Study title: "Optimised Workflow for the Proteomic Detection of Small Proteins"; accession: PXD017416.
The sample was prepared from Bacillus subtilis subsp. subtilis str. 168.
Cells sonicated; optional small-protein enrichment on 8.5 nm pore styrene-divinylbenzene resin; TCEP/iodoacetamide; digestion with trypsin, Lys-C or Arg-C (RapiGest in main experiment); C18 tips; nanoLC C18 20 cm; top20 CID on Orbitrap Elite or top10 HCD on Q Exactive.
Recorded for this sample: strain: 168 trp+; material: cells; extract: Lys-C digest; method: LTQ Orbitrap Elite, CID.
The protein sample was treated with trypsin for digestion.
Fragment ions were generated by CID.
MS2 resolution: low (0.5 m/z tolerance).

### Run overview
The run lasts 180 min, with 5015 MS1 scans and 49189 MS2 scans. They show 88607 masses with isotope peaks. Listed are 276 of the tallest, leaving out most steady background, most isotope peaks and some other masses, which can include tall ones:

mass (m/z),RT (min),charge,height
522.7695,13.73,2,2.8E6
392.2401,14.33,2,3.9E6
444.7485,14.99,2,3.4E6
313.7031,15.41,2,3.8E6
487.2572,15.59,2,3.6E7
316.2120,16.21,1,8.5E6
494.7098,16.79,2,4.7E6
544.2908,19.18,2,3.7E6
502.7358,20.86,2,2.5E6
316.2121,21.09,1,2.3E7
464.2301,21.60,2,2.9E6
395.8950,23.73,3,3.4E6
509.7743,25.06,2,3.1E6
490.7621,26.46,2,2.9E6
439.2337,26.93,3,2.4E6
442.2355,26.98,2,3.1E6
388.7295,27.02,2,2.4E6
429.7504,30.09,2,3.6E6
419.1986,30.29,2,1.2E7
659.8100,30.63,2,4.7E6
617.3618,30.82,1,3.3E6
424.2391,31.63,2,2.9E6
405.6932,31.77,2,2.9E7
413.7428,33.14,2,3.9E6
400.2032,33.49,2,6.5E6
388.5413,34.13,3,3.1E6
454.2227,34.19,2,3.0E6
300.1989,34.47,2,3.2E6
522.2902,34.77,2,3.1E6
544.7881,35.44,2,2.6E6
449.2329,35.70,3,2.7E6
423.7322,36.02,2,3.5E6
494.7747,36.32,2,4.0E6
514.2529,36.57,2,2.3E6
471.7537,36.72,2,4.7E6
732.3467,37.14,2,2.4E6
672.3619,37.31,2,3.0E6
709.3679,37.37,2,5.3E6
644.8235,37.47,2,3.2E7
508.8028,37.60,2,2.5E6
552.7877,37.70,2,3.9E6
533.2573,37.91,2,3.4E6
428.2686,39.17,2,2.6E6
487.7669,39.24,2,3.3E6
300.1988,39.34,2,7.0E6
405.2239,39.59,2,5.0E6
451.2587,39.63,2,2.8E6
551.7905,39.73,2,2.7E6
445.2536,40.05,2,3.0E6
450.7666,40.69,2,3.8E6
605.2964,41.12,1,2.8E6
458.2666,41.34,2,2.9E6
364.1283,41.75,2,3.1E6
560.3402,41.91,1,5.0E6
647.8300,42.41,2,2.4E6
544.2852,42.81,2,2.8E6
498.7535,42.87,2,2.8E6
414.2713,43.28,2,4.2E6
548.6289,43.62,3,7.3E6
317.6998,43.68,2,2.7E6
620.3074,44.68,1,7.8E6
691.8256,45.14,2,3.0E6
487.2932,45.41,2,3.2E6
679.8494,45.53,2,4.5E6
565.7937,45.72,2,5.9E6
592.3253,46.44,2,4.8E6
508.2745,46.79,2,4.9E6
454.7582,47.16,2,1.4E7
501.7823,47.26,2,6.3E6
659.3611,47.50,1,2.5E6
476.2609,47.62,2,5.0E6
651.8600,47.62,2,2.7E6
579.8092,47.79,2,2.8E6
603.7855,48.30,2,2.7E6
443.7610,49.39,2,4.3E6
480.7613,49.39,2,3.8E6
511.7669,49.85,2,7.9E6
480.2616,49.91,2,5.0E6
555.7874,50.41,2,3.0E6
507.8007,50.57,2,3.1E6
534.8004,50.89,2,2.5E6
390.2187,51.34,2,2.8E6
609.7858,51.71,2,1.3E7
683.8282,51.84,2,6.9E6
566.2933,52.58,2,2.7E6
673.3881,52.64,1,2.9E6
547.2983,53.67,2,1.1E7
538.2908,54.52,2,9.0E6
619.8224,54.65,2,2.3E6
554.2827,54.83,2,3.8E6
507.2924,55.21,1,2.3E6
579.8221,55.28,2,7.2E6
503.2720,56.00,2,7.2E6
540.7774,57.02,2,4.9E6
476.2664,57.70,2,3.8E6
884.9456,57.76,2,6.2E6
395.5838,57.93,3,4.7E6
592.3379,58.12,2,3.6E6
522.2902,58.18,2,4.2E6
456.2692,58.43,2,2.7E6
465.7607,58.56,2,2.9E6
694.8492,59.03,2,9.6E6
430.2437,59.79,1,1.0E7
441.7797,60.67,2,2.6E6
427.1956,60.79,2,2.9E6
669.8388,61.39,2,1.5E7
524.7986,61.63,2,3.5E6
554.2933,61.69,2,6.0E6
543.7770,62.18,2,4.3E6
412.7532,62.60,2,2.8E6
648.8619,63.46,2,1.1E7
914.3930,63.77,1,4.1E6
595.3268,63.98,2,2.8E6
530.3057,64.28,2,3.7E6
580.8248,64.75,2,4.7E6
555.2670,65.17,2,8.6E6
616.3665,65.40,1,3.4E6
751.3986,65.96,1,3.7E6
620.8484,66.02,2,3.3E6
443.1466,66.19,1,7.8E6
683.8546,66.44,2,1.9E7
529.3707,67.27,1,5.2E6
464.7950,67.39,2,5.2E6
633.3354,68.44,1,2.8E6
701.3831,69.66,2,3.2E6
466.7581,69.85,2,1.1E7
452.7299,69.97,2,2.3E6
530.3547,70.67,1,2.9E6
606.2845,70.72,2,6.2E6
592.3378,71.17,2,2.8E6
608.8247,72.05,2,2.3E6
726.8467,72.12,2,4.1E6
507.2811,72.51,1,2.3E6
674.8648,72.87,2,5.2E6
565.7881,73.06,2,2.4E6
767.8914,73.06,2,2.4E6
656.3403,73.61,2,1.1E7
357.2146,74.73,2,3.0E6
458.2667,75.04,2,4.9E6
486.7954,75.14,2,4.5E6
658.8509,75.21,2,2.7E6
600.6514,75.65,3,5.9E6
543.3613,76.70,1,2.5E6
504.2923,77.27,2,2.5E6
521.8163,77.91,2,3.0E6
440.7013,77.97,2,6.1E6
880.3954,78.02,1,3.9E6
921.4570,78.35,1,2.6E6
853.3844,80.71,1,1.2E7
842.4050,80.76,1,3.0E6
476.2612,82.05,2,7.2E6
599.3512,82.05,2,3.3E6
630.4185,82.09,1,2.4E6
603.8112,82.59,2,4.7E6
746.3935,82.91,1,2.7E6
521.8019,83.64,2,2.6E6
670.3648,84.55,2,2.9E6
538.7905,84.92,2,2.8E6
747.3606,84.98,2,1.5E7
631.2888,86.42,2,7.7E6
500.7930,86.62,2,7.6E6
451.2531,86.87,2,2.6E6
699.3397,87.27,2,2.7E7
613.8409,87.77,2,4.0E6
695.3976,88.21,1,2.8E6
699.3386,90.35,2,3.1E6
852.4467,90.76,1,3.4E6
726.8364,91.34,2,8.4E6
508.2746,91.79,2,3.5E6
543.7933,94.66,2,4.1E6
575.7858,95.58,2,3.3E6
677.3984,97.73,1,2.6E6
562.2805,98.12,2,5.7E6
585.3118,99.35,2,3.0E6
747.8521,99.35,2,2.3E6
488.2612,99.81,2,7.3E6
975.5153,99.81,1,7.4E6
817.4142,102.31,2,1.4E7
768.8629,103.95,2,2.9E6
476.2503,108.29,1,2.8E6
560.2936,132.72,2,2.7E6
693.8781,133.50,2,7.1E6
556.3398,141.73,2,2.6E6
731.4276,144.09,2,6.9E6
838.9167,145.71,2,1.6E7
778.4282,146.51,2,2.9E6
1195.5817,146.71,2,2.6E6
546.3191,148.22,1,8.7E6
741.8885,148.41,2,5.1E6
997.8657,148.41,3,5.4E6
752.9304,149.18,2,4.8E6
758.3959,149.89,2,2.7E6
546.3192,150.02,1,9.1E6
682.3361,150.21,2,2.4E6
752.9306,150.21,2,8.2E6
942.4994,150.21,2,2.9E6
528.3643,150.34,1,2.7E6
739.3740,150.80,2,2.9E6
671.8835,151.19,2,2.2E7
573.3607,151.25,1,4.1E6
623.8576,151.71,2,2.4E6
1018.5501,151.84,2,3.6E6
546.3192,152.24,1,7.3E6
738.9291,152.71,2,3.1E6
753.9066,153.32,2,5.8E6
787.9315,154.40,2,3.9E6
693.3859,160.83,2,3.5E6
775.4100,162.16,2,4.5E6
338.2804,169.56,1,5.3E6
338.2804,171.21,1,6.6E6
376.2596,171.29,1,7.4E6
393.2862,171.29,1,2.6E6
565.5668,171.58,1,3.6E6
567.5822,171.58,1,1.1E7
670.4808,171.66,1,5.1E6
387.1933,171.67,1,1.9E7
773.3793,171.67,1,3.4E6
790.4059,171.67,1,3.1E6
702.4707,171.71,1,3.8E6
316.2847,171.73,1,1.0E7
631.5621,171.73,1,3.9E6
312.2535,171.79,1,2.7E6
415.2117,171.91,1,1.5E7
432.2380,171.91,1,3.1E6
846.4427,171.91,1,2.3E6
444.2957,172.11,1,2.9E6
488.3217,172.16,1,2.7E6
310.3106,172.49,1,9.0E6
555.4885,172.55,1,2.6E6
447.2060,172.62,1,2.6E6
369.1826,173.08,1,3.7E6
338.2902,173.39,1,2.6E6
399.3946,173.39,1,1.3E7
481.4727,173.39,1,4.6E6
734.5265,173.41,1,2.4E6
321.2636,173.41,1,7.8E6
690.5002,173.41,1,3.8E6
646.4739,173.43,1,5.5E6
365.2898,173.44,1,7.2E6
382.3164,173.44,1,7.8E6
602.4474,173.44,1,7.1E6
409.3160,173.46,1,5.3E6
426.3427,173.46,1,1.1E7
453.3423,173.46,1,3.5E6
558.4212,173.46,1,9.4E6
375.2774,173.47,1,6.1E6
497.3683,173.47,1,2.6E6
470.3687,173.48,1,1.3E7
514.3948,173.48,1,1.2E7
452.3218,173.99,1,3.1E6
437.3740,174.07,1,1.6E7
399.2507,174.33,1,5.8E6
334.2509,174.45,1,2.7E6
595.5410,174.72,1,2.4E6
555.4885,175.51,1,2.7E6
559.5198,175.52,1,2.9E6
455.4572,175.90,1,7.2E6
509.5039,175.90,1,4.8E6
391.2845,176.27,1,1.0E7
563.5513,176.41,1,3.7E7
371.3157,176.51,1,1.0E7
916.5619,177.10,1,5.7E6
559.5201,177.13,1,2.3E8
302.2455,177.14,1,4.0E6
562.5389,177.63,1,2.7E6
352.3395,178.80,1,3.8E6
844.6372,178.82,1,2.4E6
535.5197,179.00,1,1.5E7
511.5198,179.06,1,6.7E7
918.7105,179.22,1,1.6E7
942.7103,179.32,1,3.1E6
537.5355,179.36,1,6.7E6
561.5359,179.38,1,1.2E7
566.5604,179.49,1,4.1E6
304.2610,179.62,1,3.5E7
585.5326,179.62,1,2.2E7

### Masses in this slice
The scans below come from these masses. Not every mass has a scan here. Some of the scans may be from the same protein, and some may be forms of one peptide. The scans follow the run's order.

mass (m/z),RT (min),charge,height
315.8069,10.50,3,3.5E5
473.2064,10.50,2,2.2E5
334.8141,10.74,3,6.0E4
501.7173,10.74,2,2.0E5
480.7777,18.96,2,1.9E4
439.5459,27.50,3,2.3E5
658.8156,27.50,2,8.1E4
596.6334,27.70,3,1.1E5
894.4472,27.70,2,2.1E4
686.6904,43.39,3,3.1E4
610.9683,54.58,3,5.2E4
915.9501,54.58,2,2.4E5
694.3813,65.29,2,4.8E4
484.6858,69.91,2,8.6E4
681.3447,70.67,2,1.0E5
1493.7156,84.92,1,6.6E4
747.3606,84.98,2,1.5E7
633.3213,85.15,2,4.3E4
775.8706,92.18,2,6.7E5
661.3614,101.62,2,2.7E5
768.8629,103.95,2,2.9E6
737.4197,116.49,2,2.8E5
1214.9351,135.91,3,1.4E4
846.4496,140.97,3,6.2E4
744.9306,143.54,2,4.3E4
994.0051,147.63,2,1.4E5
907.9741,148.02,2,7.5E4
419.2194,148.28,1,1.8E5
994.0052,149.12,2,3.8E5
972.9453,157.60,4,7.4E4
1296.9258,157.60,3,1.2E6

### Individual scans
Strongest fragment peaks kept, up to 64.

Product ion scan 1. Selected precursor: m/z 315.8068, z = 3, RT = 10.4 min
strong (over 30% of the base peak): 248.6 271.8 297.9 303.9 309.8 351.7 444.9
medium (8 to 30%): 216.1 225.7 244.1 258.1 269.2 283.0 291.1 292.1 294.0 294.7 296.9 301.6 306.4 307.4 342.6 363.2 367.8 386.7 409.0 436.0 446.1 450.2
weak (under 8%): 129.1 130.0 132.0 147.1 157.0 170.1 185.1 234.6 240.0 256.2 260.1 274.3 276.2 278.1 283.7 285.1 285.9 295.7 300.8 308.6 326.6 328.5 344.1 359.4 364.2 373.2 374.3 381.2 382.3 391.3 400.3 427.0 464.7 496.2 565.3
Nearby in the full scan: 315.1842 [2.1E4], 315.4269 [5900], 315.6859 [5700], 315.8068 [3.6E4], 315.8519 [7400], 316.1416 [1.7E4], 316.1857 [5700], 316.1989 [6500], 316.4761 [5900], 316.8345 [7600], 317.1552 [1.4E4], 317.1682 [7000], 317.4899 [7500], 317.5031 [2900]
Assignments:
- y1 +K, 147.1
- y2 +E, 276.2
- y3 +S, 363.2
- y4 +S, 450.2
- y4 2+, 225.7
- y6 2+ +HD, 351.7
- y7 2+ +W, 444.9
- y7 3+, 296.9
- b2 +GW, 244.1
- b3 +H, 381.2
- b4 +D, 496.2
- b4 2+, 248.6
- b5 2+ +S, 292.1
- y2-H2O, 258.1
- a2, 216.1
- y5 2+ or b5-H2O 2+, 283.0
- prec-H2O 3+, 309.8
- y3 13C, 364.2
Possible identities:
- GWHDSSEK (confidence 0.99)

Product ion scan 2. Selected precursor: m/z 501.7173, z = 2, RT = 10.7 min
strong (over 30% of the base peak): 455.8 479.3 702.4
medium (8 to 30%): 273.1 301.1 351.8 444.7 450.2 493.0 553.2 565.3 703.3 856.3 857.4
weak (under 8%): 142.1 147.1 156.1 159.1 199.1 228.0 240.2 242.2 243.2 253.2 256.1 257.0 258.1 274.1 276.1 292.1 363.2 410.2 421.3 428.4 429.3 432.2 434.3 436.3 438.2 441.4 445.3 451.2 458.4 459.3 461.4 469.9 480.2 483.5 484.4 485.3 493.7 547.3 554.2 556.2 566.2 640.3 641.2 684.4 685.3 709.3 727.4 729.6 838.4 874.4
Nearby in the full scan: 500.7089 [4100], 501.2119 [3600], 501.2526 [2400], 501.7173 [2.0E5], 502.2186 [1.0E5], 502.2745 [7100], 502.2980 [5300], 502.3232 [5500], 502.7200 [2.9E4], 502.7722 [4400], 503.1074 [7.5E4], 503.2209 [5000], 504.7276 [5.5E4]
Compared with scan 1, the neutral mass is about 57.02 Da heavier. The peaks in common include scan 1's y3, y4, y6 2+ and y7 2+. Shifted by that mass: scan 1's b2 to 301.1, b3 to 438.2, b4 to 553.2.
Assignments:
- y3 +SEK, 363.2
- y4 +S, 450.2
- y5 +D, 565.3
- y6 +H, 702.4
- y6 2+, 351.8
- y7 2+ +W, 444.7
- b2 +[Carbamidomethyl]-GW, 301.1
- b3 +H, 438.2
- b4 +D, 553.2
- b5 +S, 640.3
- b6 +S, 727.4
- b7 +E, 856.3
- y6-H2O, 684.4
- b6-H2O, 709.3
- b7-H2O, 838.4
- a2, 273.1
- prec-H2O 2+, 493.0
- imm(W), 159.1
- y4 13C, 451.2
- b4 13C, 554.2
- y5 13C, 566.2
- b5 13C, 641.2
- y6 13C, 703.3
Possible identities:
- [Carbamidomethyl]-GWHDSSEK (confidence 0.85)
- another sequence or form (confidence 0.15)

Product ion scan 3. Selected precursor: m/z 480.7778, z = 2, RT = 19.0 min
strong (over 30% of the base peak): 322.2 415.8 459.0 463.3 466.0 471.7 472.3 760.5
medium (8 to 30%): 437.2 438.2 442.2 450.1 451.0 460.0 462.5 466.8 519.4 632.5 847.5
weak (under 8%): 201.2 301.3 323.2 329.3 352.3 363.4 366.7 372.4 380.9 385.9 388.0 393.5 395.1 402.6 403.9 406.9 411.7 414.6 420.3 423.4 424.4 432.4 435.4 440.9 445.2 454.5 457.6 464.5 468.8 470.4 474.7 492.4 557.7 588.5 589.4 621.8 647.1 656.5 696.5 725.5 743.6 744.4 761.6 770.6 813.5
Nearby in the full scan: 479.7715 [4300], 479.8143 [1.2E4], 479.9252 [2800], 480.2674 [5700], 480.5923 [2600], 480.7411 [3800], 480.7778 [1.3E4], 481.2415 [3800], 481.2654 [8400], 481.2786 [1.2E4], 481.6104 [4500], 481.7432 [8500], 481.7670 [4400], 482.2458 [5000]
Assignments:
- y4, 519.4
- y5 +I, 632.5
- y7 +GA, 760.5
- y8 +S, 847.5
- b2 +LS, 201.2
- b4 +GA, 329.3
- b5 +I, 442.2
- prec-H2O 2+, 471.7
- y7 13C, 761.6
Possible identities:
- LSGAINKSK[Carbamyl] (confidence 0.45)
- LSGAINK[Carbamyl]SK (confidence 0.40)
- another sequence or form (confidence 0.15)
These differ only in where the modification sits.

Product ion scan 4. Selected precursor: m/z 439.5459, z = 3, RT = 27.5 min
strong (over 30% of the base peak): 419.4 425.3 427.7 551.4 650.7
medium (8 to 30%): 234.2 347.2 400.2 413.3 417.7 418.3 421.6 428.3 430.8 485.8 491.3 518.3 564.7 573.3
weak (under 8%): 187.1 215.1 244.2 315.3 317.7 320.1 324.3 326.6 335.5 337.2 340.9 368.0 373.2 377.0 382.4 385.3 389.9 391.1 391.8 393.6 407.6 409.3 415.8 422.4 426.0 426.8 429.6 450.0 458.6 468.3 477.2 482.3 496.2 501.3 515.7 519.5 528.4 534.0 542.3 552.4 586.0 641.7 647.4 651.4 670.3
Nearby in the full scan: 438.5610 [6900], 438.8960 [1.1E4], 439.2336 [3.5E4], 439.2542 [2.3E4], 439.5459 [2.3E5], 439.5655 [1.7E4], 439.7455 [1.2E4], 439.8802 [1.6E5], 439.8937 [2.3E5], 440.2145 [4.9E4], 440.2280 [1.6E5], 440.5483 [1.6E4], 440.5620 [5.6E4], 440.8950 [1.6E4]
Compared with scan 1, the neutral mass is about 371.22 Da heavier. The peaks in common include that scan's b2 and b4. Shifted by that mass: that scan's y1 to 518.3 (y4 here), y2 to 647.4 (y5 here).
Assignments:
- y2 +SK, 234.2
- y3 +I, 347.2
- y4 +K[Carbamyl], 518.3
- y5 +E, 647.4
- b2 +GW, 244.2
- b4 +HD, 496.2
- b6 +SS, 670.3
- b7 2+ +E, 400.2
- b8 2+ +K[Carbamyl], 485.8
- y4 13C, 519.5
Possible identities:
- GWHDSSEK[Carbamyl]ISK (confidence 0.90)

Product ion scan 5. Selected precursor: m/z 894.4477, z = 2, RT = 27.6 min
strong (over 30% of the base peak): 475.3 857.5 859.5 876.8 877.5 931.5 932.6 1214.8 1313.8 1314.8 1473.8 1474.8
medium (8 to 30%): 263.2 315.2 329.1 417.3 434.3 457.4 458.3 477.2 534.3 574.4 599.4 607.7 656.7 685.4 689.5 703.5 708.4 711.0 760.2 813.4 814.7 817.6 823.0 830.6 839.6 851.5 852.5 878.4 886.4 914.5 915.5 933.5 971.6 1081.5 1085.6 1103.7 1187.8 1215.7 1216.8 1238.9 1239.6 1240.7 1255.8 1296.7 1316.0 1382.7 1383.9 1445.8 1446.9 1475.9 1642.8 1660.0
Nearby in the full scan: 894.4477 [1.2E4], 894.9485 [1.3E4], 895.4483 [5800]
Assignments:
- y3 +PAK, 315.2
- y4 +C[Carbamidomethyl], 475.3
- y5 +V, 574.4
- y6 +E, 703.5
- y8 +PG, 857.5
- y9 +N, 971.6
- y11 +RQ, 1255.8
- b4, 434.3
- b6 +VR, 689.5
- b7 +Q, 817.6
- b8 +N, 931.5
- b10 +PG, 1085.6
- b11 +E, 1214.8
- b12 +V, 1313.8
- b13 +C[Carbamidomethyl], 1473.8
- y6-H2O, 685.4
- y8-H2O, 839.6
- y10-H2O, 1081.5
- b4-NH3, 417.3
- b8-NH3, 914.5
- b12-NH3, 1296.7
- a13, 1445.8
- y4-H2O or b8-H2O 2+, 457.4
- prec-NH3 2+, 886.4
- b8 13C, 932.6
- b11 13C, 1215.7
- b12 13C, 1314.8
- b13 13C, 1474.8
Possible identities:
- AAQYVRQNPGEVC[Carbamidomethyl]PAK (confidence 0.99)

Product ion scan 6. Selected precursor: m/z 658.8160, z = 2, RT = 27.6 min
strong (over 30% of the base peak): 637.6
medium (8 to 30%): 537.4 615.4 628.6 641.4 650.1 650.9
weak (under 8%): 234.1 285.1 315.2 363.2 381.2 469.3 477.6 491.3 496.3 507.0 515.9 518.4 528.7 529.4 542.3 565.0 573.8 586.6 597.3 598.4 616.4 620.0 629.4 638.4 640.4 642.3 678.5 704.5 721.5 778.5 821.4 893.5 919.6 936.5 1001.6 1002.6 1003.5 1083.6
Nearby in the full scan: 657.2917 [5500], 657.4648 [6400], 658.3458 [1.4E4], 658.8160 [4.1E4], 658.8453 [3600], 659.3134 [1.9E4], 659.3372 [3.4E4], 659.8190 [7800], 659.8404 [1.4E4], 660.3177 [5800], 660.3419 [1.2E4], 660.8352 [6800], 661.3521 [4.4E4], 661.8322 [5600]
Compared with scan 1, this peptide measures about 371.22 Da heavier. Shared peaks include that scan's b4. Shifted by that mass, divided by the ion's charge: scan 1's y4 to 821.4 (y7 here), y6 2+ to 537.4 (y9 2+ here).
Assignments:
- y7, 821.4
- y8 +D, 936.5
- y9 2+ +H, 537.4
- b4, 496.3
- b9, 1083.6
- y5-H2O 2+, 315.2
- prec-H2O 2+, 650.1
Possible identities:
- GWHDSSEK[Carbamyl]ISK (confidence 0.90)

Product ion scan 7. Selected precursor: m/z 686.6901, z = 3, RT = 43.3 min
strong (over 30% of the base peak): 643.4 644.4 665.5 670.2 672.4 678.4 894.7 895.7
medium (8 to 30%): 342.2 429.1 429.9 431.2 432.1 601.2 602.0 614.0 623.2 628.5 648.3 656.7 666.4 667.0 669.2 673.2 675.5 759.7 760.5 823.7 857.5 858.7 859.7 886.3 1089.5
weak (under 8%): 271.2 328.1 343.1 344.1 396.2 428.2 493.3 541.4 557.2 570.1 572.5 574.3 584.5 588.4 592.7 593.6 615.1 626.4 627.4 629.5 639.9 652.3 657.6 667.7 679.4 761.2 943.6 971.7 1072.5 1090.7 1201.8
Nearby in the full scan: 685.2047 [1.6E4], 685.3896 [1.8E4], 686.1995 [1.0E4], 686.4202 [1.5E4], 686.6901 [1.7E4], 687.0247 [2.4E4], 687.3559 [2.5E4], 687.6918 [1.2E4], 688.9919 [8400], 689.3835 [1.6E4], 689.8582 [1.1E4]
Against scan 5, this peptide measures about 270.17 Da heavier. The peaks in common include that scan's y5 and y8. Moved by the same mass: scan 5's b8 to 1201.8 (b10 here).
Assignments:
- y5, 574.3
- y7 +GE, 760.5
- y8 +P, 857.5
- y8 2+, 429.1
- y11 2+ +RQN, 628.5
- y13 2+ +YV, 759.7
- y14 2+ +Q, 823.7
- y16 2+ +AA, 894.7
- b2 +[Carbamyl]-VK, 271.2
- b3 +A, 342.2
- b10, 1201.8
- b10 2+, 601.2
- y5-NH3, 557.2
- b4-NH3, 396.2
Possible identities:
- [Carbamyl]-VKAAQYVRQNPGEVC[Carbamidomethyl]PAK (confidence 0.75)
- VK[Carbamyl]AAQYVRQNPGEVC[Carbamidomethyl]PAK (confidence 0.05)
- another sequence or form (confidence 0.20)
These differ only in where the modification sits.

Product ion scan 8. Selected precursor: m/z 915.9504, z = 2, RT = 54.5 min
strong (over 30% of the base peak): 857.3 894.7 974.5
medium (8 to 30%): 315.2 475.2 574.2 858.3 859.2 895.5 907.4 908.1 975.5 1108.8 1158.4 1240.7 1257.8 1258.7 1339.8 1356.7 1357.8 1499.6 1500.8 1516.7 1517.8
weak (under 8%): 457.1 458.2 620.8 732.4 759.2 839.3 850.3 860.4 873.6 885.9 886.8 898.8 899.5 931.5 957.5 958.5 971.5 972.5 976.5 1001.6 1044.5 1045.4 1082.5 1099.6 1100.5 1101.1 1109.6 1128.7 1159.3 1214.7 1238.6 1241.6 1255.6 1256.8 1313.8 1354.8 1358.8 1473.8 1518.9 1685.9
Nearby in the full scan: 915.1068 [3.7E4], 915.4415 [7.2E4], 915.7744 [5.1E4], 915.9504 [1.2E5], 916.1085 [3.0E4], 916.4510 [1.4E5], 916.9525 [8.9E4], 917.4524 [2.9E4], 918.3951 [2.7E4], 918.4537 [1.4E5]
Against scan 5, the neutral mass is about 43.01 Da heavier. Recurring here: that scan's y3, y4, y5, y8, y9 and y11. Moved by the same mass: scan 5's b6 to 732.4, b8 to 974.5, b10 to 1128.7, b11 to 1257.8, b12 to 1356.7.
Assignments:
- y3 +PAK, 315.2
- y4 +C[Carbamidomethyl], 475.2
- y5 +V, 574.2
- y8 +PGE, 857.3
- y9 +N, 971.5
- y10 +Q, 1099.6
- y11 +R, 1255.6
- y12 +V, 1354.8
- y13 +Y, 1517.8
- y15 2+ +AQ, 859.2
- b6, 732.4
- b8 +QN, 974.5
- b10 +PG, 1128.7
- b11 +E, 1257.8
- b12 +V, 1356.7
- b13 +C[Carbamidomethyl], 1516.7
- y10-NH3, 1082.5
- y11-NH3, 1238.6
- b8-NH3, 957.5
- b11-NH3, 1240.7
- b13-NH3, 1499.6
- y8 13C, 858.3
- y9 13C, 972.5
- b8 13C, 975.5
- y10 13C, 1100.5
- b11-NH3 13C, 1241.6
- b11 13C, 1258.7
- b12 13C, 1357.8
- b13-NH3 13C, 1500.8
- y13 13C, 1518.9
Possible identities:
- [Carbamyl]-AAQYVRQNPGEVC[Carbamidomethyl]PAK (confidence 0.85)
- another sequence or form (confidence 0.15)

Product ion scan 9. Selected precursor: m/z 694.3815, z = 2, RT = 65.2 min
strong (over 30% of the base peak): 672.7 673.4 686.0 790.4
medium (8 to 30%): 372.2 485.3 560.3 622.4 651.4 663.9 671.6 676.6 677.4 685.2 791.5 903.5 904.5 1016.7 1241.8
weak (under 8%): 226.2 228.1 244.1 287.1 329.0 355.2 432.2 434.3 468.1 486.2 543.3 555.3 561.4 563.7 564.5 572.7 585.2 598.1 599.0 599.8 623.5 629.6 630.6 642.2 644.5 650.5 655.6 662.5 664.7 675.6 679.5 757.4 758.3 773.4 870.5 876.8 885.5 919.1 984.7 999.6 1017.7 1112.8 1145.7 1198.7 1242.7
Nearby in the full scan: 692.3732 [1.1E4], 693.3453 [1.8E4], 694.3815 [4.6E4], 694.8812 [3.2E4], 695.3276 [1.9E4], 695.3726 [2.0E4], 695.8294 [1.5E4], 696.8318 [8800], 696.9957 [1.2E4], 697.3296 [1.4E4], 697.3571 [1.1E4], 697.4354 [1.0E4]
Assignments:
- y4, 560.3
- y6 +TE, 790.4
- y7 +L, 903.5
- y8 +L, 1016.7
- y10 2+ +VQ, 622.4
- b2 +[Carbamyl]-TV, 244.1
- b3 +Q, 372.2
- b4 +L, 485.3
- b8, 984.7
- b9 +Q, 1112.8
- b10 +E, 1241.8
- y4-NH3, 543.3
- y6-NH3, 773.4
- y7-H2O, 885.5
- y8-NH3, 999.6
- b2-H2O, 226.2
- b3-NH3, 355.2
- prec-H2O 2+, 685.2
- b4 13C, 486.2
- y4 13C, 561.4
- y6 13C, 791.5
- y7 13C, 904.5
- y8 13C, 1017.7
- b10 13C, 1242.7
Possible identities:
- [Carbamyl]-TVQLLTERQEK (confidence 0.90)

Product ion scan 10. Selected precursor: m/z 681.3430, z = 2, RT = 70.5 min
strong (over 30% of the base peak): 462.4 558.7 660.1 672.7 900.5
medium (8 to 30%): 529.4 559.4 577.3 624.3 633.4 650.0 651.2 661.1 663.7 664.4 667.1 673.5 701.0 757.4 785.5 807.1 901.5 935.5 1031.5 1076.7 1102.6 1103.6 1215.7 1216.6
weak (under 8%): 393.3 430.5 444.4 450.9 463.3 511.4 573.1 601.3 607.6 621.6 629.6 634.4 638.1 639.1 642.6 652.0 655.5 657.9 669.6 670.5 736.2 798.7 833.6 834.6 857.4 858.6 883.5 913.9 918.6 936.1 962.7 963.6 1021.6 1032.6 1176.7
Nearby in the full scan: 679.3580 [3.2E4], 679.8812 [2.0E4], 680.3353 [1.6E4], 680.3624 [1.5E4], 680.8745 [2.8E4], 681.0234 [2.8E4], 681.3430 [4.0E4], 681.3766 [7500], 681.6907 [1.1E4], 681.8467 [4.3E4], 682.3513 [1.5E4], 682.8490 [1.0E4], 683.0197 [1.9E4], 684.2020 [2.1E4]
Assignments:
- y4, 462.4
- y5 +D, 577.3
- y10 2+, 558.7
- b5, 601.3
- b7 +AL, 785.5
- b8 +D, 900.5
- b9 +M, 1031.5
- b10 +A, 1102.6
- b11 +L, 1215.7
- y4-H2O, 444.4
- b8-NH3, 883.5
- prec-H2O 2+, 672.7
- y4 13C, 463.3
- b8 13C, 901.5
- b9 13C, 1032.6
- b10 13C, 1103.6
- b11 13C, 1216.6
Possible identities:
- [Carbamyl]-SDRQAALDMALK (confidence 0.50)
- another sequence or form (confidence 0.50)

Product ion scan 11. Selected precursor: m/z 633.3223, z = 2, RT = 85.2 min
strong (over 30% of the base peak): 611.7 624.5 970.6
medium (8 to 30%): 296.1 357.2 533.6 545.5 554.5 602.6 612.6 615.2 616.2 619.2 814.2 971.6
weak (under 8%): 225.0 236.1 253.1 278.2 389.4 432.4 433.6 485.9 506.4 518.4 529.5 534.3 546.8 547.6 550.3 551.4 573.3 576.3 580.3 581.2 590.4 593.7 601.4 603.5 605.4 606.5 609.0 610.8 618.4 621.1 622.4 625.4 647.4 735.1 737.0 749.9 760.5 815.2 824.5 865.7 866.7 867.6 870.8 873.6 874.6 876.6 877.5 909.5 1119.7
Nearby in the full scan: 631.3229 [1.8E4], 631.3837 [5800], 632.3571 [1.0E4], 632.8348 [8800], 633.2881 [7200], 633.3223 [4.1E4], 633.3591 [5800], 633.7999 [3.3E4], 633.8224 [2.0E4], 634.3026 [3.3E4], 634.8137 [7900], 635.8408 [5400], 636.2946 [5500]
Assignments:
- y3 +LEK, 389.4
- y4 +E, 518.4
- y5 +E, 647.4
- y6 +I, 760.5
- y7 +L, 873.6
- y8 +P, 970.6
- y9 2+ +H, 554.5
- b2 +[Carbamyl]-DH, 296.1
- b4 +PL, 506.4
- b5 +I, 619.2
- b7 +EE, 877.5
- b9 +LE, 1119.7
- y9-H2O 2+, 545.5
- b2-H2O, 278.2
- b5-H2O, 601.4
- prec-H2O 2+, 624.5
- y7 13C, 874.6
- y8 13C, 971.6
Possible identities:
- [Carbamyl]-DHPLIEELEK (confidence 0.80)
- another sequence or form (confidence 0.20)

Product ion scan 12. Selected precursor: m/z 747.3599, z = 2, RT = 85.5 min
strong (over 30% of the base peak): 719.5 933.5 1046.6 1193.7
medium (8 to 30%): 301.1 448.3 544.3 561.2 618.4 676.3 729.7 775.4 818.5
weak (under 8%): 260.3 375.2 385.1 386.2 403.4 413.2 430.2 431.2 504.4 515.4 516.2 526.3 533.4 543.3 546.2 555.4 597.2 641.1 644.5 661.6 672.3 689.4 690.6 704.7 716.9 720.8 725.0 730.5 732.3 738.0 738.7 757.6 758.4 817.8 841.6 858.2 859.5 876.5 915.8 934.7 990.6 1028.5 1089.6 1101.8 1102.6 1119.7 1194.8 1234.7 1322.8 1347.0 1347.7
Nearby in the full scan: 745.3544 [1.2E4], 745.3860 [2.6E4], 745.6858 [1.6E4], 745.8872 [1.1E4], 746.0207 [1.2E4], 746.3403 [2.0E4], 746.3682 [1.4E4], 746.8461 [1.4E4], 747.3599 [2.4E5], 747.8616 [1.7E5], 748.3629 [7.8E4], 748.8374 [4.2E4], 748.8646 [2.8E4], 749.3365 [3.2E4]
Assignments:
- y2 +LK, 260.3
- y3 +D, 375.2
- y4 +E, 504.4
- y5 +N, 618.4
- y6 +T, 719.5
- y7 +V, 818.5
- y8 +D, 933.5
- y9 +I, 1046.6
- y10 +F, 1193.7
- y11 +E, 1322.8
- y12 2+ +G, 690.6
- b3 +NGE, 301.1
- b4 +F, 448.3
- b5 +I, 561.2
- b6 +D, 676.3
- b7 +V, 775.4
- b8 +T, 876.5
- b9 +N, 990.6
- b10 +E, 1119.7
- b11 +D, 1234.7
- b12 +L, 1347.7
- y9-H2O, 1028.5
- b4-H2O, 430.2
- b4-NH3, 431.2
- b5-H2O, 543.3
- b5-NH3, 544.3
- b7-H2O, 757.6
- b7-NH3, 758.4
- b8-NH3, 859.5
- a5, 533.4
- y10 13C, 1194.8
Possible identities:
- NGEFIDVTNEDLK (confidence 0.99)

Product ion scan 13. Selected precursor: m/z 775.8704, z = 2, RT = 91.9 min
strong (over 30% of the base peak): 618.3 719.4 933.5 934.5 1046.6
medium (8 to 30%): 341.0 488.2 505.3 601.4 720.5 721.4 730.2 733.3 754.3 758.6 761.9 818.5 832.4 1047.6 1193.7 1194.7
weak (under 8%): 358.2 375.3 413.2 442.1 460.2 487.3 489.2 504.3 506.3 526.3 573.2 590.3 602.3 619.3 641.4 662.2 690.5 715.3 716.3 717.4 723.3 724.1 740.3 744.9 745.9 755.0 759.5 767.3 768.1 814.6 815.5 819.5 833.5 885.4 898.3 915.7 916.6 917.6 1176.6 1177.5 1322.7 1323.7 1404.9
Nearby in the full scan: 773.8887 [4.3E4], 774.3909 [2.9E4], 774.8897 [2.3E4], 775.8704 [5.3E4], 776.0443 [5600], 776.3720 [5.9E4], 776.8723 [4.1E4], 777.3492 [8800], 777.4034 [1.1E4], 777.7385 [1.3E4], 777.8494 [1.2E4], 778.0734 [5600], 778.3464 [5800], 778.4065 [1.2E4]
Against scan 12, this peptide measures about 57.02 Da heavier. Recurring here: that scan's y4, y6, y7, y8, y9, y10, y11 and y12 2+. Moved by the same mass: that scan's b3 to 358.2, b4 to 505.3, b6 to 733.3, b7 to 832.4, b10 to 1176.6.
Assignments:
- y3 +DLK, 375.3
- y4 +E, 504.3
- y6 +TN, 719.4
- y7 +V, 818.5
- y8 +D, 933.5
- y9 +I, 1046.6
- y10 +F, 1193.7
- y11 +E, 1322.7
- y12 2+ +G, 690.5
- b3 +[Carbamidomethyl]-NGE, 358.2
- b4 +F, 505.3
- b6 +ID, 733.3
- b7 +V, 832.4
- b10 +TNE, 1176.6
- b4-NH3, 488.2
- b6-H2O, 715.3
- b6-NH3, 716.3
- b7-NH3, 815.5
- a5, 590.3
- b5-NH3 or y5-NH3, 601.4
- y5 or b5, 618.3
- b4-NH3 13C, 489.2
- b4 13C, 506.3
- b6-NH3 13C, 717.4
- y6 13C, 720.5
- y7 13C, 819.5
- b7 13C, 833.5
- y8 13C, 934.5
- b10 13C, 1177.5
- y10 13C, 1194.7
- y11 13C, 1323.7
Possible identities:
- [Carbamidomethyl]-NGEFIDVTNEDLK (confidence 0.75)
- another sequence or form (confidence 0.25)

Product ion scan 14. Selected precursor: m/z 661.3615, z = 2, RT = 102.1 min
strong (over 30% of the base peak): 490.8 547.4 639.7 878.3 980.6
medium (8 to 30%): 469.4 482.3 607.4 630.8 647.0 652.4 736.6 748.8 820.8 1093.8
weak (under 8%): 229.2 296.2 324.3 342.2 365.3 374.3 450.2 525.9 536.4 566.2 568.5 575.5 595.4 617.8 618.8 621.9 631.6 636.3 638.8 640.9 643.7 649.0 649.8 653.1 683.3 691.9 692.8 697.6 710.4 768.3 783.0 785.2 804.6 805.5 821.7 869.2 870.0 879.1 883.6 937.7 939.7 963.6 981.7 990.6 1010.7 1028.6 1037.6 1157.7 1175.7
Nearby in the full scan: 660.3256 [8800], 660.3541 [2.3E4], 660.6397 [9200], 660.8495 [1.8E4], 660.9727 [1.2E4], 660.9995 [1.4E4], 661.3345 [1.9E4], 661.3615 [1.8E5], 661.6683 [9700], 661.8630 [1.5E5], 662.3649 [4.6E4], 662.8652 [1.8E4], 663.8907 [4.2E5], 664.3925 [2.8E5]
Assignments:
- y3 +AFK, 365.3
- y4 +K[Carbamyl], 536.4
- y5 +A, 607.4
- y6 +E, 736.6
- y7 +F, 883.6
- y8 +P, 980.6
- y8 2+, 490.8
- y9 +L, 1093.8
- y9 2+, 547.4
- b2 +EV, 229.2
- b3 +L, 342.2
- b9, 1028.6
- y8-NH3, 963.6
- b3-H2O, 324.3
- b5-H2O, 568.5
- b8-H2O, 939.7
- b9-H2O, 1010.7
- b10-H2O, 1157.7
- prec-H2O 2+, 652.4
- y8 13C, 981.7
Possible identities:
- EVLPFEAK[Carbamyl]AFK (confidence 0.90)

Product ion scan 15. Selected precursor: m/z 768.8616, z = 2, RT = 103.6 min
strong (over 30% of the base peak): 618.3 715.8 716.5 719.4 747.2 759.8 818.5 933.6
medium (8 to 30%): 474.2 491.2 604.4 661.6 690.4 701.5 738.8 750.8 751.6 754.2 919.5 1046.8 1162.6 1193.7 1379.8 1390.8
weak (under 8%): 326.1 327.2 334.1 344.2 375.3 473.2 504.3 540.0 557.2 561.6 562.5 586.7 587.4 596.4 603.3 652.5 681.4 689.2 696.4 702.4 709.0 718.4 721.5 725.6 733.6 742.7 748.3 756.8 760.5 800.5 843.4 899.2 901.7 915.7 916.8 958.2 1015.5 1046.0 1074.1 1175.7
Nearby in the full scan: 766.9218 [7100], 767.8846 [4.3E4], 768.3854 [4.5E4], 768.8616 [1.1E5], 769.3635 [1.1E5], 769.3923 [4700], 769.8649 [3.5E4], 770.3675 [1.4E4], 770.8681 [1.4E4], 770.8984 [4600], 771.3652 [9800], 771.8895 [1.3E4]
Against scan 12, the neutral mass is about 43.00 Da heavier. Shared peaks include scan 12's y4, y5, y6, y7, y8, y9, y10 and y12 2+. Moved by the same mass: that scan's b3 to 344.2, b4 to 491.2, b5 to 604.4, b8 to 919.5, b10 to 1162.6.
Assignments:
- y3 +DLK, 375.3
- y4 +E, 504.3
- y5 +N, 618.3
- y6 +T, 719.4
- y7 +V, 818.5
- y8 +D, 933.6
- y9 +I, 1046.8
- y10 +F, 1193.7
- y12 +GE, 1379.8
- y12 2+, 690.4
- b3 +[Carbamyl]-NGE, 344.2
- b4 +F, 491.2
- b5 +I, 604.4
- b8 +DVT, 919.5
- b10 +NE, 1162.6
- b12 +DL, 1390.8
- y10-H2O, 1175.7
- b3-NH3, 327.2
- b4-H2O, 473.2
- b4-NH3, 474.2
- b9-H2O, 1015.5
- y6-H2O or b6-H2O, 701.5
- prec-H2O 2+, 759.8
Possible identities:
- [Carbamyl]-NGEFIDVTNEDLK (confidence 0.80)
- another sequence or form (confidence 0.20)

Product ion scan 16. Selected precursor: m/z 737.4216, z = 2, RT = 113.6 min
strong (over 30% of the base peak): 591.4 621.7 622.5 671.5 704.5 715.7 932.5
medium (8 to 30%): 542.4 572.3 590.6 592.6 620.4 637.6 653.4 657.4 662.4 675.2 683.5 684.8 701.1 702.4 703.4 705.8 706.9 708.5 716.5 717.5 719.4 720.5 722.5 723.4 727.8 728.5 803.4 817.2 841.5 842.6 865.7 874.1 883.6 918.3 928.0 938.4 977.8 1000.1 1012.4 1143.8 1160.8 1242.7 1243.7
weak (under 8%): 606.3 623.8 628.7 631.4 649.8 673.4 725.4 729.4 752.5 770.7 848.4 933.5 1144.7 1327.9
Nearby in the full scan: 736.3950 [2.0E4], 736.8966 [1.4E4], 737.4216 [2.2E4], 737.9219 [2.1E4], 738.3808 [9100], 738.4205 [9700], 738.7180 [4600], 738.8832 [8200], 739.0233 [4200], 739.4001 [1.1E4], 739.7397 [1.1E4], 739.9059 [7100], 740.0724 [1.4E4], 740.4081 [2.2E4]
Assignments:
- y5, 591.4
- y6 +L, 704.5
- y8 +EV, 932.5
- y10 +GK[Carbamyl], 1160.8
- y11 2+ +I, 637.6
- b5, 542.4
- b6 +E, 671.5
- b8 +VL, 883.6
- b12, 1327.9
- b6-H2O, 653.4
- b7-H2O, 752.5
- b8-H2O, 865.7
- prec-H2O 2+, 728.5
- y8 13C, 933.5
Possible identities:
- SLIGK[Carbamyl]EVLPFEAK (confidence 0.85)
- another sequence or form (confidence 0.15)

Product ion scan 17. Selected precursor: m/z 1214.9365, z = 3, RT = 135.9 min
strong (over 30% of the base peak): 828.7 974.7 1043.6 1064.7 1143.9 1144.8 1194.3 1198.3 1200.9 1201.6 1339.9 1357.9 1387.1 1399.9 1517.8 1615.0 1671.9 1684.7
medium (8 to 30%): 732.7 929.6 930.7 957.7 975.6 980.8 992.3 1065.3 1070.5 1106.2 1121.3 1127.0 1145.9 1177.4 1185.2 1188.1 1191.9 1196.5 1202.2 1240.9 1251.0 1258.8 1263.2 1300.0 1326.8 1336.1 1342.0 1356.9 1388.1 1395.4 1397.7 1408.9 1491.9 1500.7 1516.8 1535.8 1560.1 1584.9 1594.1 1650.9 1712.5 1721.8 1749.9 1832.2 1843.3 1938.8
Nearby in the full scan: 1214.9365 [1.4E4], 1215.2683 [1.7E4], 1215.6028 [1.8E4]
Assignments:
- y8, 828.7
- y9 +T, 929.6
- y11 +TL, 1143.9
- y14 +GGE, 1387.1
- b6, 732.7
- b8 +QN, 974.7
- b12, 1356.9
- b13 +C[Carbamidomethyl], 1516.8
- b22 2+, 1251.0
- b24 2+ +TL, 1357.9
- b27 2+ +TPS, 1500.7
- b8-NH3, 957.7
- b12-NH3, 1339.9
- b21-H2O 2+ or y32 3+, 1177.4
- b8 13C, 975.6
- y14 13C, 1388.1
Possible identities:
- [Carbamyl]-AAQYVRQNPGEVC[Carbamidomethyl]PAKWEEGGETLTPSLDLVGK (confidence 0.30)
- another sequence or form (confidence 0.70)

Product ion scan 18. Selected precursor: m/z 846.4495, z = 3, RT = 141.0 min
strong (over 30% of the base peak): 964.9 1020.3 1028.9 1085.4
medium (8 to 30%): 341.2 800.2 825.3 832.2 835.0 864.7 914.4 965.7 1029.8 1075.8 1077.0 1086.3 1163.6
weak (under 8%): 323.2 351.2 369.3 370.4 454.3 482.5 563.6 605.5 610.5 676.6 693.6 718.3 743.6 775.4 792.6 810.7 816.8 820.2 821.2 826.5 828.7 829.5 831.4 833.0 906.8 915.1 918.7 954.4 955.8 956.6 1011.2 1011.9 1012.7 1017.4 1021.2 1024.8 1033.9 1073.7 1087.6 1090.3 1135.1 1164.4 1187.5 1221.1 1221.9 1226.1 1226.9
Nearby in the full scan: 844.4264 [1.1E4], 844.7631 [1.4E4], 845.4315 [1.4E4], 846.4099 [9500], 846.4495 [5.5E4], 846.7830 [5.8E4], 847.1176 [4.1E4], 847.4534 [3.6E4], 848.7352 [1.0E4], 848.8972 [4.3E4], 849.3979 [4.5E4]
Assignments:
- y10, 1073.7
- y15 2+, 743.6
- y16 2+ +I, 800.2
- y17 2+ +E, 864.7
- y18 2+ +V, 914.4
- y19 2+ +T, 964.9
- y20 2+ +Q, 1028.9
- y21 2+ +I, 1085.4
- y23 2+ +GV, 1163.6
- b4, 369.3
- b5 +I, 482.5
- b8 +QTV, 810.7
- b14 2+, 676.6
- b7-H2O, 693.6
- b8-H2O, 792.6
Possible identities:
- PDGVIQTVEINAGGIGRDASNLVNK (confidence 0.90)

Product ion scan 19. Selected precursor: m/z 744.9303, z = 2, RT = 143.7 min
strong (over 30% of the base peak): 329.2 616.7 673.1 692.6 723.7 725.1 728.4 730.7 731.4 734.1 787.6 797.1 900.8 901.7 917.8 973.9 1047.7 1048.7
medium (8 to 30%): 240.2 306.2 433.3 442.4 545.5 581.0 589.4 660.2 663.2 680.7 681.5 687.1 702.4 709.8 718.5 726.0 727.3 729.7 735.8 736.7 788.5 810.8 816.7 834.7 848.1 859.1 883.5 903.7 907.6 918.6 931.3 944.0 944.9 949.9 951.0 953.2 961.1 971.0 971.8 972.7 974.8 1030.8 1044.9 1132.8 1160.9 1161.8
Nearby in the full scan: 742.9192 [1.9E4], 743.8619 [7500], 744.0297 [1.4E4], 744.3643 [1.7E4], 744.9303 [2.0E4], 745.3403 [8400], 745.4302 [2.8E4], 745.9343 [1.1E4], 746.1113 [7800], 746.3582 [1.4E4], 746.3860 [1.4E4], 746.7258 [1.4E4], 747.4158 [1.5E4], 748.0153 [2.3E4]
Assignments:
- y4, 545.5
- y6 +NQ, 787.6
- y7 +I, 900.8
- y8 +F, 1047.7
- y9 +I, 1160.9
- y9 2+, 581.0
- y10 2+ +A, 616.7
- y11 2+ +I, 673.1
- b3 +[Carbamyl]-TIA, 329.2
- b4 +I, 442.4
- b5 +F, 589.4
- b6 +I, 702.4
- b7 +N, 816.7
- b2-H2O, 240.2
- y8 13C, 1048.7
- y9 13C, 1161.8
Possible identities:
- [Carbamyl]-TIAIFINQIREK (confidence 0.85)
- another sequence or form (confidence 0.15)

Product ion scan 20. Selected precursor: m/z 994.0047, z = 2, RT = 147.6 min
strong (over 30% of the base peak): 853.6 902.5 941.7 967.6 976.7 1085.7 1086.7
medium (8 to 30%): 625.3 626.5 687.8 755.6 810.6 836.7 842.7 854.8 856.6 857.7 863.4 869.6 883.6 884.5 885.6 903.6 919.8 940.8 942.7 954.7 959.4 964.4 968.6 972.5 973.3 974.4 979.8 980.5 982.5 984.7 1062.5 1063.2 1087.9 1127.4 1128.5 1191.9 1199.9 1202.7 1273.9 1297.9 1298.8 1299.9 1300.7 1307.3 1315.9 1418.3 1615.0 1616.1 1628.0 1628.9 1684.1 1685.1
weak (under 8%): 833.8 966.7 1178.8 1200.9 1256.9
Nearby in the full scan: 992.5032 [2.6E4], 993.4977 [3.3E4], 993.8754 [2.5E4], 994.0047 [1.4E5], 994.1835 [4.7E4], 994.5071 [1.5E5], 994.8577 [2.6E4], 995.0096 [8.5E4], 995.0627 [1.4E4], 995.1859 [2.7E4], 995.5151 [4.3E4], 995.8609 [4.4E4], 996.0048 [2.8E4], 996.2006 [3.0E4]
Assignments:
- y9, 984.7
- y10 +T, 1085.7
- y16 2+, 836.7
- b8, 902.5
- b15, 1628.0
- y8-H2O, 869.6
- y9-H2O, 966.7
- y9-NH3, 967.6
- b8-H2O, 884.5
- b8-H2O 13C, 885.6
- b8 13C, 903.6
- y9-NH3 13C, 968.6
- y10 13C, 1086.7
- b15 13C, 1628.9
Possible identities:
- WEEGGETLTPSLDLVGK[Carbamyl]I (confidence 0.40)
- another sequence or form (confidence 0.60)

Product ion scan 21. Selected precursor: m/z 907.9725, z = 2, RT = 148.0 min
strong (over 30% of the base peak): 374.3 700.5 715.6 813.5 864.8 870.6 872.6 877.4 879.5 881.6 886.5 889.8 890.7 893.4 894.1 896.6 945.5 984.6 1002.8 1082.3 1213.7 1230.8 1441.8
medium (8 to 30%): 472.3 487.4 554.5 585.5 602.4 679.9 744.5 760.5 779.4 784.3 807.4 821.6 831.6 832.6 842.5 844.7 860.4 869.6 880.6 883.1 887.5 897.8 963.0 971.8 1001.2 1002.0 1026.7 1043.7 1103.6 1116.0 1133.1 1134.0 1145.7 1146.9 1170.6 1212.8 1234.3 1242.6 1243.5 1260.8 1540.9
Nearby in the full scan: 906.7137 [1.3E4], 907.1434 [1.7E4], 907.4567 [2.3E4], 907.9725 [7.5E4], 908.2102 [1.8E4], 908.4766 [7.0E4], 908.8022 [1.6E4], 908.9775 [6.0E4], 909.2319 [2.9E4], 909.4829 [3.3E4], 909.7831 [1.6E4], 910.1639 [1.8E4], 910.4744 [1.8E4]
Assignments:
- y3 +VQK, 374.3
- y4 +I, 487.4
- y5 +D, 602.4
- y6 +L, 715.6
- y7 +E, 844.7
- y8 +T, 945.5
- y9 +G, 1002.8
- y11 +DL, 1230.8
- b4, 472.3
- b5 +I, 585.5
- b6 +D, 700.5
- b7 +L, 813.5
- b8 +G, 870.6
- b9 +T, 971.8
- b11 +EL, 1213.7
- b13 +DI, 1441.8
- b14 +V, 1540.9
- y11-H2O, 1212.8
- a8, 842.5
Possible identities:
- [Carbamyl]-EGEIIDLGTELDIVQK (confidence 0.90)

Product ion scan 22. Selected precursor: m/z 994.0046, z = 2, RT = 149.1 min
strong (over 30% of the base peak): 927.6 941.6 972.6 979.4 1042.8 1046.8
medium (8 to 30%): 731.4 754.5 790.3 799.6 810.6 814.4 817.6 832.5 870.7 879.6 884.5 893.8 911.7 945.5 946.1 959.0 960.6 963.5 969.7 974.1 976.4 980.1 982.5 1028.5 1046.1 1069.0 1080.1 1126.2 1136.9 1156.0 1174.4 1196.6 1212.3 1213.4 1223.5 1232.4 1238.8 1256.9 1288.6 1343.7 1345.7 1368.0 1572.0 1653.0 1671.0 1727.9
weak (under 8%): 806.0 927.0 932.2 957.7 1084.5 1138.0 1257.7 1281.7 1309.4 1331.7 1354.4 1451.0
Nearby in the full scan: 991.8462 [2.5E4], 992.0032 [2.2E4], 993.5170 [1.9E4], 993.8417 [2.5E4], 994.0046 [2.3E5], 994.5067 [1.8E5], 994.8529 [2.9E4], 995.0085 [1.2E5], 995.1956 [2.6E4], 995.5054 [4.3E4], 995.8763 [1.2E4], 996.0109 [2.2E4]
Assignments:
- y9, 941.6
- y10 +T, 1042.8
- y11 +L, 1156.0
- y12 +T, 1256.9
- y17 2+, 879.6
- b6, 731.4
- b7 +T, 832.5
- b8 +L, 945.5
- b9 +T, 1046.8
- b12 +PSL, 1343.7
- b14 +DL, 1572.0
- b15 +V, 1671.0
- b16 +G, 1727.9
- y12-H2O, 1238.8
- y13-H2O, 1368.0
- b7-H2O, 814.4
- b8-H2O, 927.6
- b9-H2O, 1028.5
- b15-H2O, 1653.0
- y12 13C, 1257.7
Possible identities:
- [Carbamyl]-WEEGGETLTPSLDLVGKI (confidence 0.90)

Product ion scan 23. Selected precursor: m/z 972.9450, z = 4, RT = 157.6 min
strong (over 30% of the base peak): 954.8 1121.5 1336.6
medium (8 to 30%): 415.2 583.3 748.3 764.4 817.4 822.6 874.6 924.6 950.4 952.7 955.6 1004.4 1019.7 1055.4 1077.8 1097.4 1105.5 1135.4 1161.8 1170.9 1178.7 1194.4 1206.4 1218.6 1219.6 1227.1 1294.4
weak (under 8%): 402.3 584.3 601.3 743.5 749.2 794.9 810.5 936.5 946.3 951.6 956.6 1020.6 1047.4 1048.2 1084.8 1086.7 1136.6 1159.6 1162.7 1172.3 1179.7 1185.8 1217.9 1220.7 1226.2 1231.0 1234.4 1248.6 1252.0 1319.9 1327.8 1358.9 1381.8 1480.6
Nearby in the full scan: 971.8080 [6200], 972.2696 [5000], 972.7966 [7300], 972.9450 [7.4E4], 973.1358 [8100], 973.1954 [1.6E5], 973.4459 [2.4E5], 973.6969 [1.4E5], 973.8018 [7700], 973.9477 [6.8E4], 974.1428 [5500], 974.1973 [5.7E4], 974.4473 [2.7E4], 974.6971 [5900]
Assignments:
- y4, 402.3
- y7 +EQY, 822.6
- y8 +Q, 950.4
- y10 +DL, 1178.7
- y15 2+, 874.6
- y16 2+ +C[Carbamidomethyl], 954.8
- y17 2+ +V, 1004.4
- y18 2+ +F, 1077.8
- y19 2+ +S, 1121.5
- y23 2+, 1336.6
- b3 +[Carbamyl]-GQW, 415.2
- b5 +SV, 601.3
- b6 +F, 748.3
- b8 +C[Carbamidomethyl]F, 1055.4
- b9 +Y, 1218.6
- b19 2+, 1170.9
- b5-H2O, 583.3
- b20-H2O 2+, 1226.2
- b19-H2O 2+ or y10-NH3, 1161.8
- b6 13C, 749.2
- y8 13C, 951.6
- y10 13C, 1179.7
- b9 13C, 1219.6
Possible identities:
- [Carbamyl]-GQWSVFC[Carbamidomethyl]FYPADFSFVC[Carbamidomethyl]PTELEDLQEQYAALK (confidence 0.85)
- another sequence or form (confidence 0.15)

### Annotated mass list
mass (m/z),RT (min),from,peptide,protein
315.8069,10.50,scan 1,GWHDSSEK,ahpC
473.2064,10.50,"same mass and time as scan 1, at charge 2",GWHDSSEK,ahpC
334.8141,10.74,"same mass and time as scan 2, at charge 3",[Carbamidomethyl]-GWHDSSEK,ahpC
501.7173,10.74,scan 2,[Carbamidomethyl]-GWHDSSEK,ahpC
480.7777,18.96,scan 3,LSGAINKSK[Carbamyl] (site uncertain),recA
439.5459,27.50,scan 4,GWHDSSEK[Carbamyl]ISK,ahpC
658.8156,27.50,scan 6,GWHDSSEK[Carbamyl]ISK,ahpC
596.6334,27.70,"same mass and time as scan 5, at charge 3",AAQYVRQNPGEVC[Carbamidomethyl]PAK,ahpC
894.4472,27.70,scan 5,AAQYVRQNPGEVC[Carbamidomethyl]PAK,ahpC
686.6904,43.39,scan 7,[Carbamyl]-VKAAQYVRQNPGEVC[Carbamidomethyl]PAK (site uncertain),ahpC
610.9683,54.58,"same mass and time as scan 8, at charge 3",[Carbamyl]-AAQYVRQNPGEVC[Carbamidomethyl]PAK,ahpC
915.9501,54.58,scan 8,[Carbamyl]-AAQYVRQNPGEVC[Carbamidomethyl]PAK,ahpC
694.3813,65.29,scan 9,[Carbamyl]-TVQLLTERQEK,yabN
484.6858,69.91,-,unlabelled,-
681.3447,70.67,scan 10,[Carbamyl]-SDRQAALDMALK (uncertain),"recA, if the peptide is right"
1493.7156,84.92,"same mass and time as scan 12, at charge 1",NGEFIDVTNEDLK,ahpC
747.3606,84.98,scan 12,NGEFIDVTNEDLK,ahpC
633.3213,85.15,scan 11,[Carbamyl]-DHPLIEELEK (uncertain),"yabN, if the peptide is right"
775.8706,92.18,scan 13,[Carbamidomethyl]-NGEFIDVTNEDLK (uncertain),"ahpC, if the peptide is right"
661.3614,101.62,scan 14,EVLPFEAK[Carbamyl]AFK,ahpC
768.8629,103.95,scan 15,[Carbamyl]-NGEFIDVTNEDLK (uncertain),"ahpC, if the peptide is right"
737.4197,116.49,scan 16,SLIGK[Carbamyl]EVLPFEAK,ahpC
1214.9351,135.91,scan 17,[Carbamyl]-AAQYVRQNPGEVC[Carbamidomethyl]PAKWEEGGETLTPSLDLVGK (only a guess),"ahpC, if the peptide is right"
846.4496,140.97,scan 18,PDGVIQTVEINAGGIGRDASNLVNK,ahpC
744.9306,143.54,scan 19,[Carbamyl]-TIAIFINQIREK,recA
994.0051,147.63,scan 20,WEEGGETLTPSLDLVGK[Carbamyl]I (only a guess),"ahpC, if the peptide is right"
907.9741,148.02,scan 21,[Carbamyl]-EGEIIDLGTELDIVQK,recA
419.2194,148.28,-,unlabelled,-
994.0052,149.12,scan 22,[Carbamyl]-WEEGGETLTPSLDLVGKI,ahpC
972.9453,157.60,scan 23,[Carbamyl]-GQWSVFC[Carbamidomethyl]FYPADFSFVC[Carbamidomethyl]PTELEDLQEQYAALK,ahpC
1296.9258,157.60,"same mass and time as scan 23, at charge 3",[Carbamyl]-GQWSVFC[Carbamidomethyl]FYPADFSFVC[Carbamidomethyl]PTELEDLQEQYAALK,ahpC

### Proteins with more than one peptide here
- Scans 1, 2, 4, 5, 6, 7, 8, 12, 14, 16, 18, 22 and 23: 10 peptides of Alkyl hydroperoxide reductase C (ahpC, P80239). These scans cover residues 2-62, 81-91 and 127-187 of its 187 residues. Scans 13, 15, 17 and 20 may belong here too.
- Scans 3, 19 and 21: 3 peptides of Protein RecA (recA, P16971). These scans cover residues 176-196 and 269-284 of its 348 residues. Scan 10 may belong here too.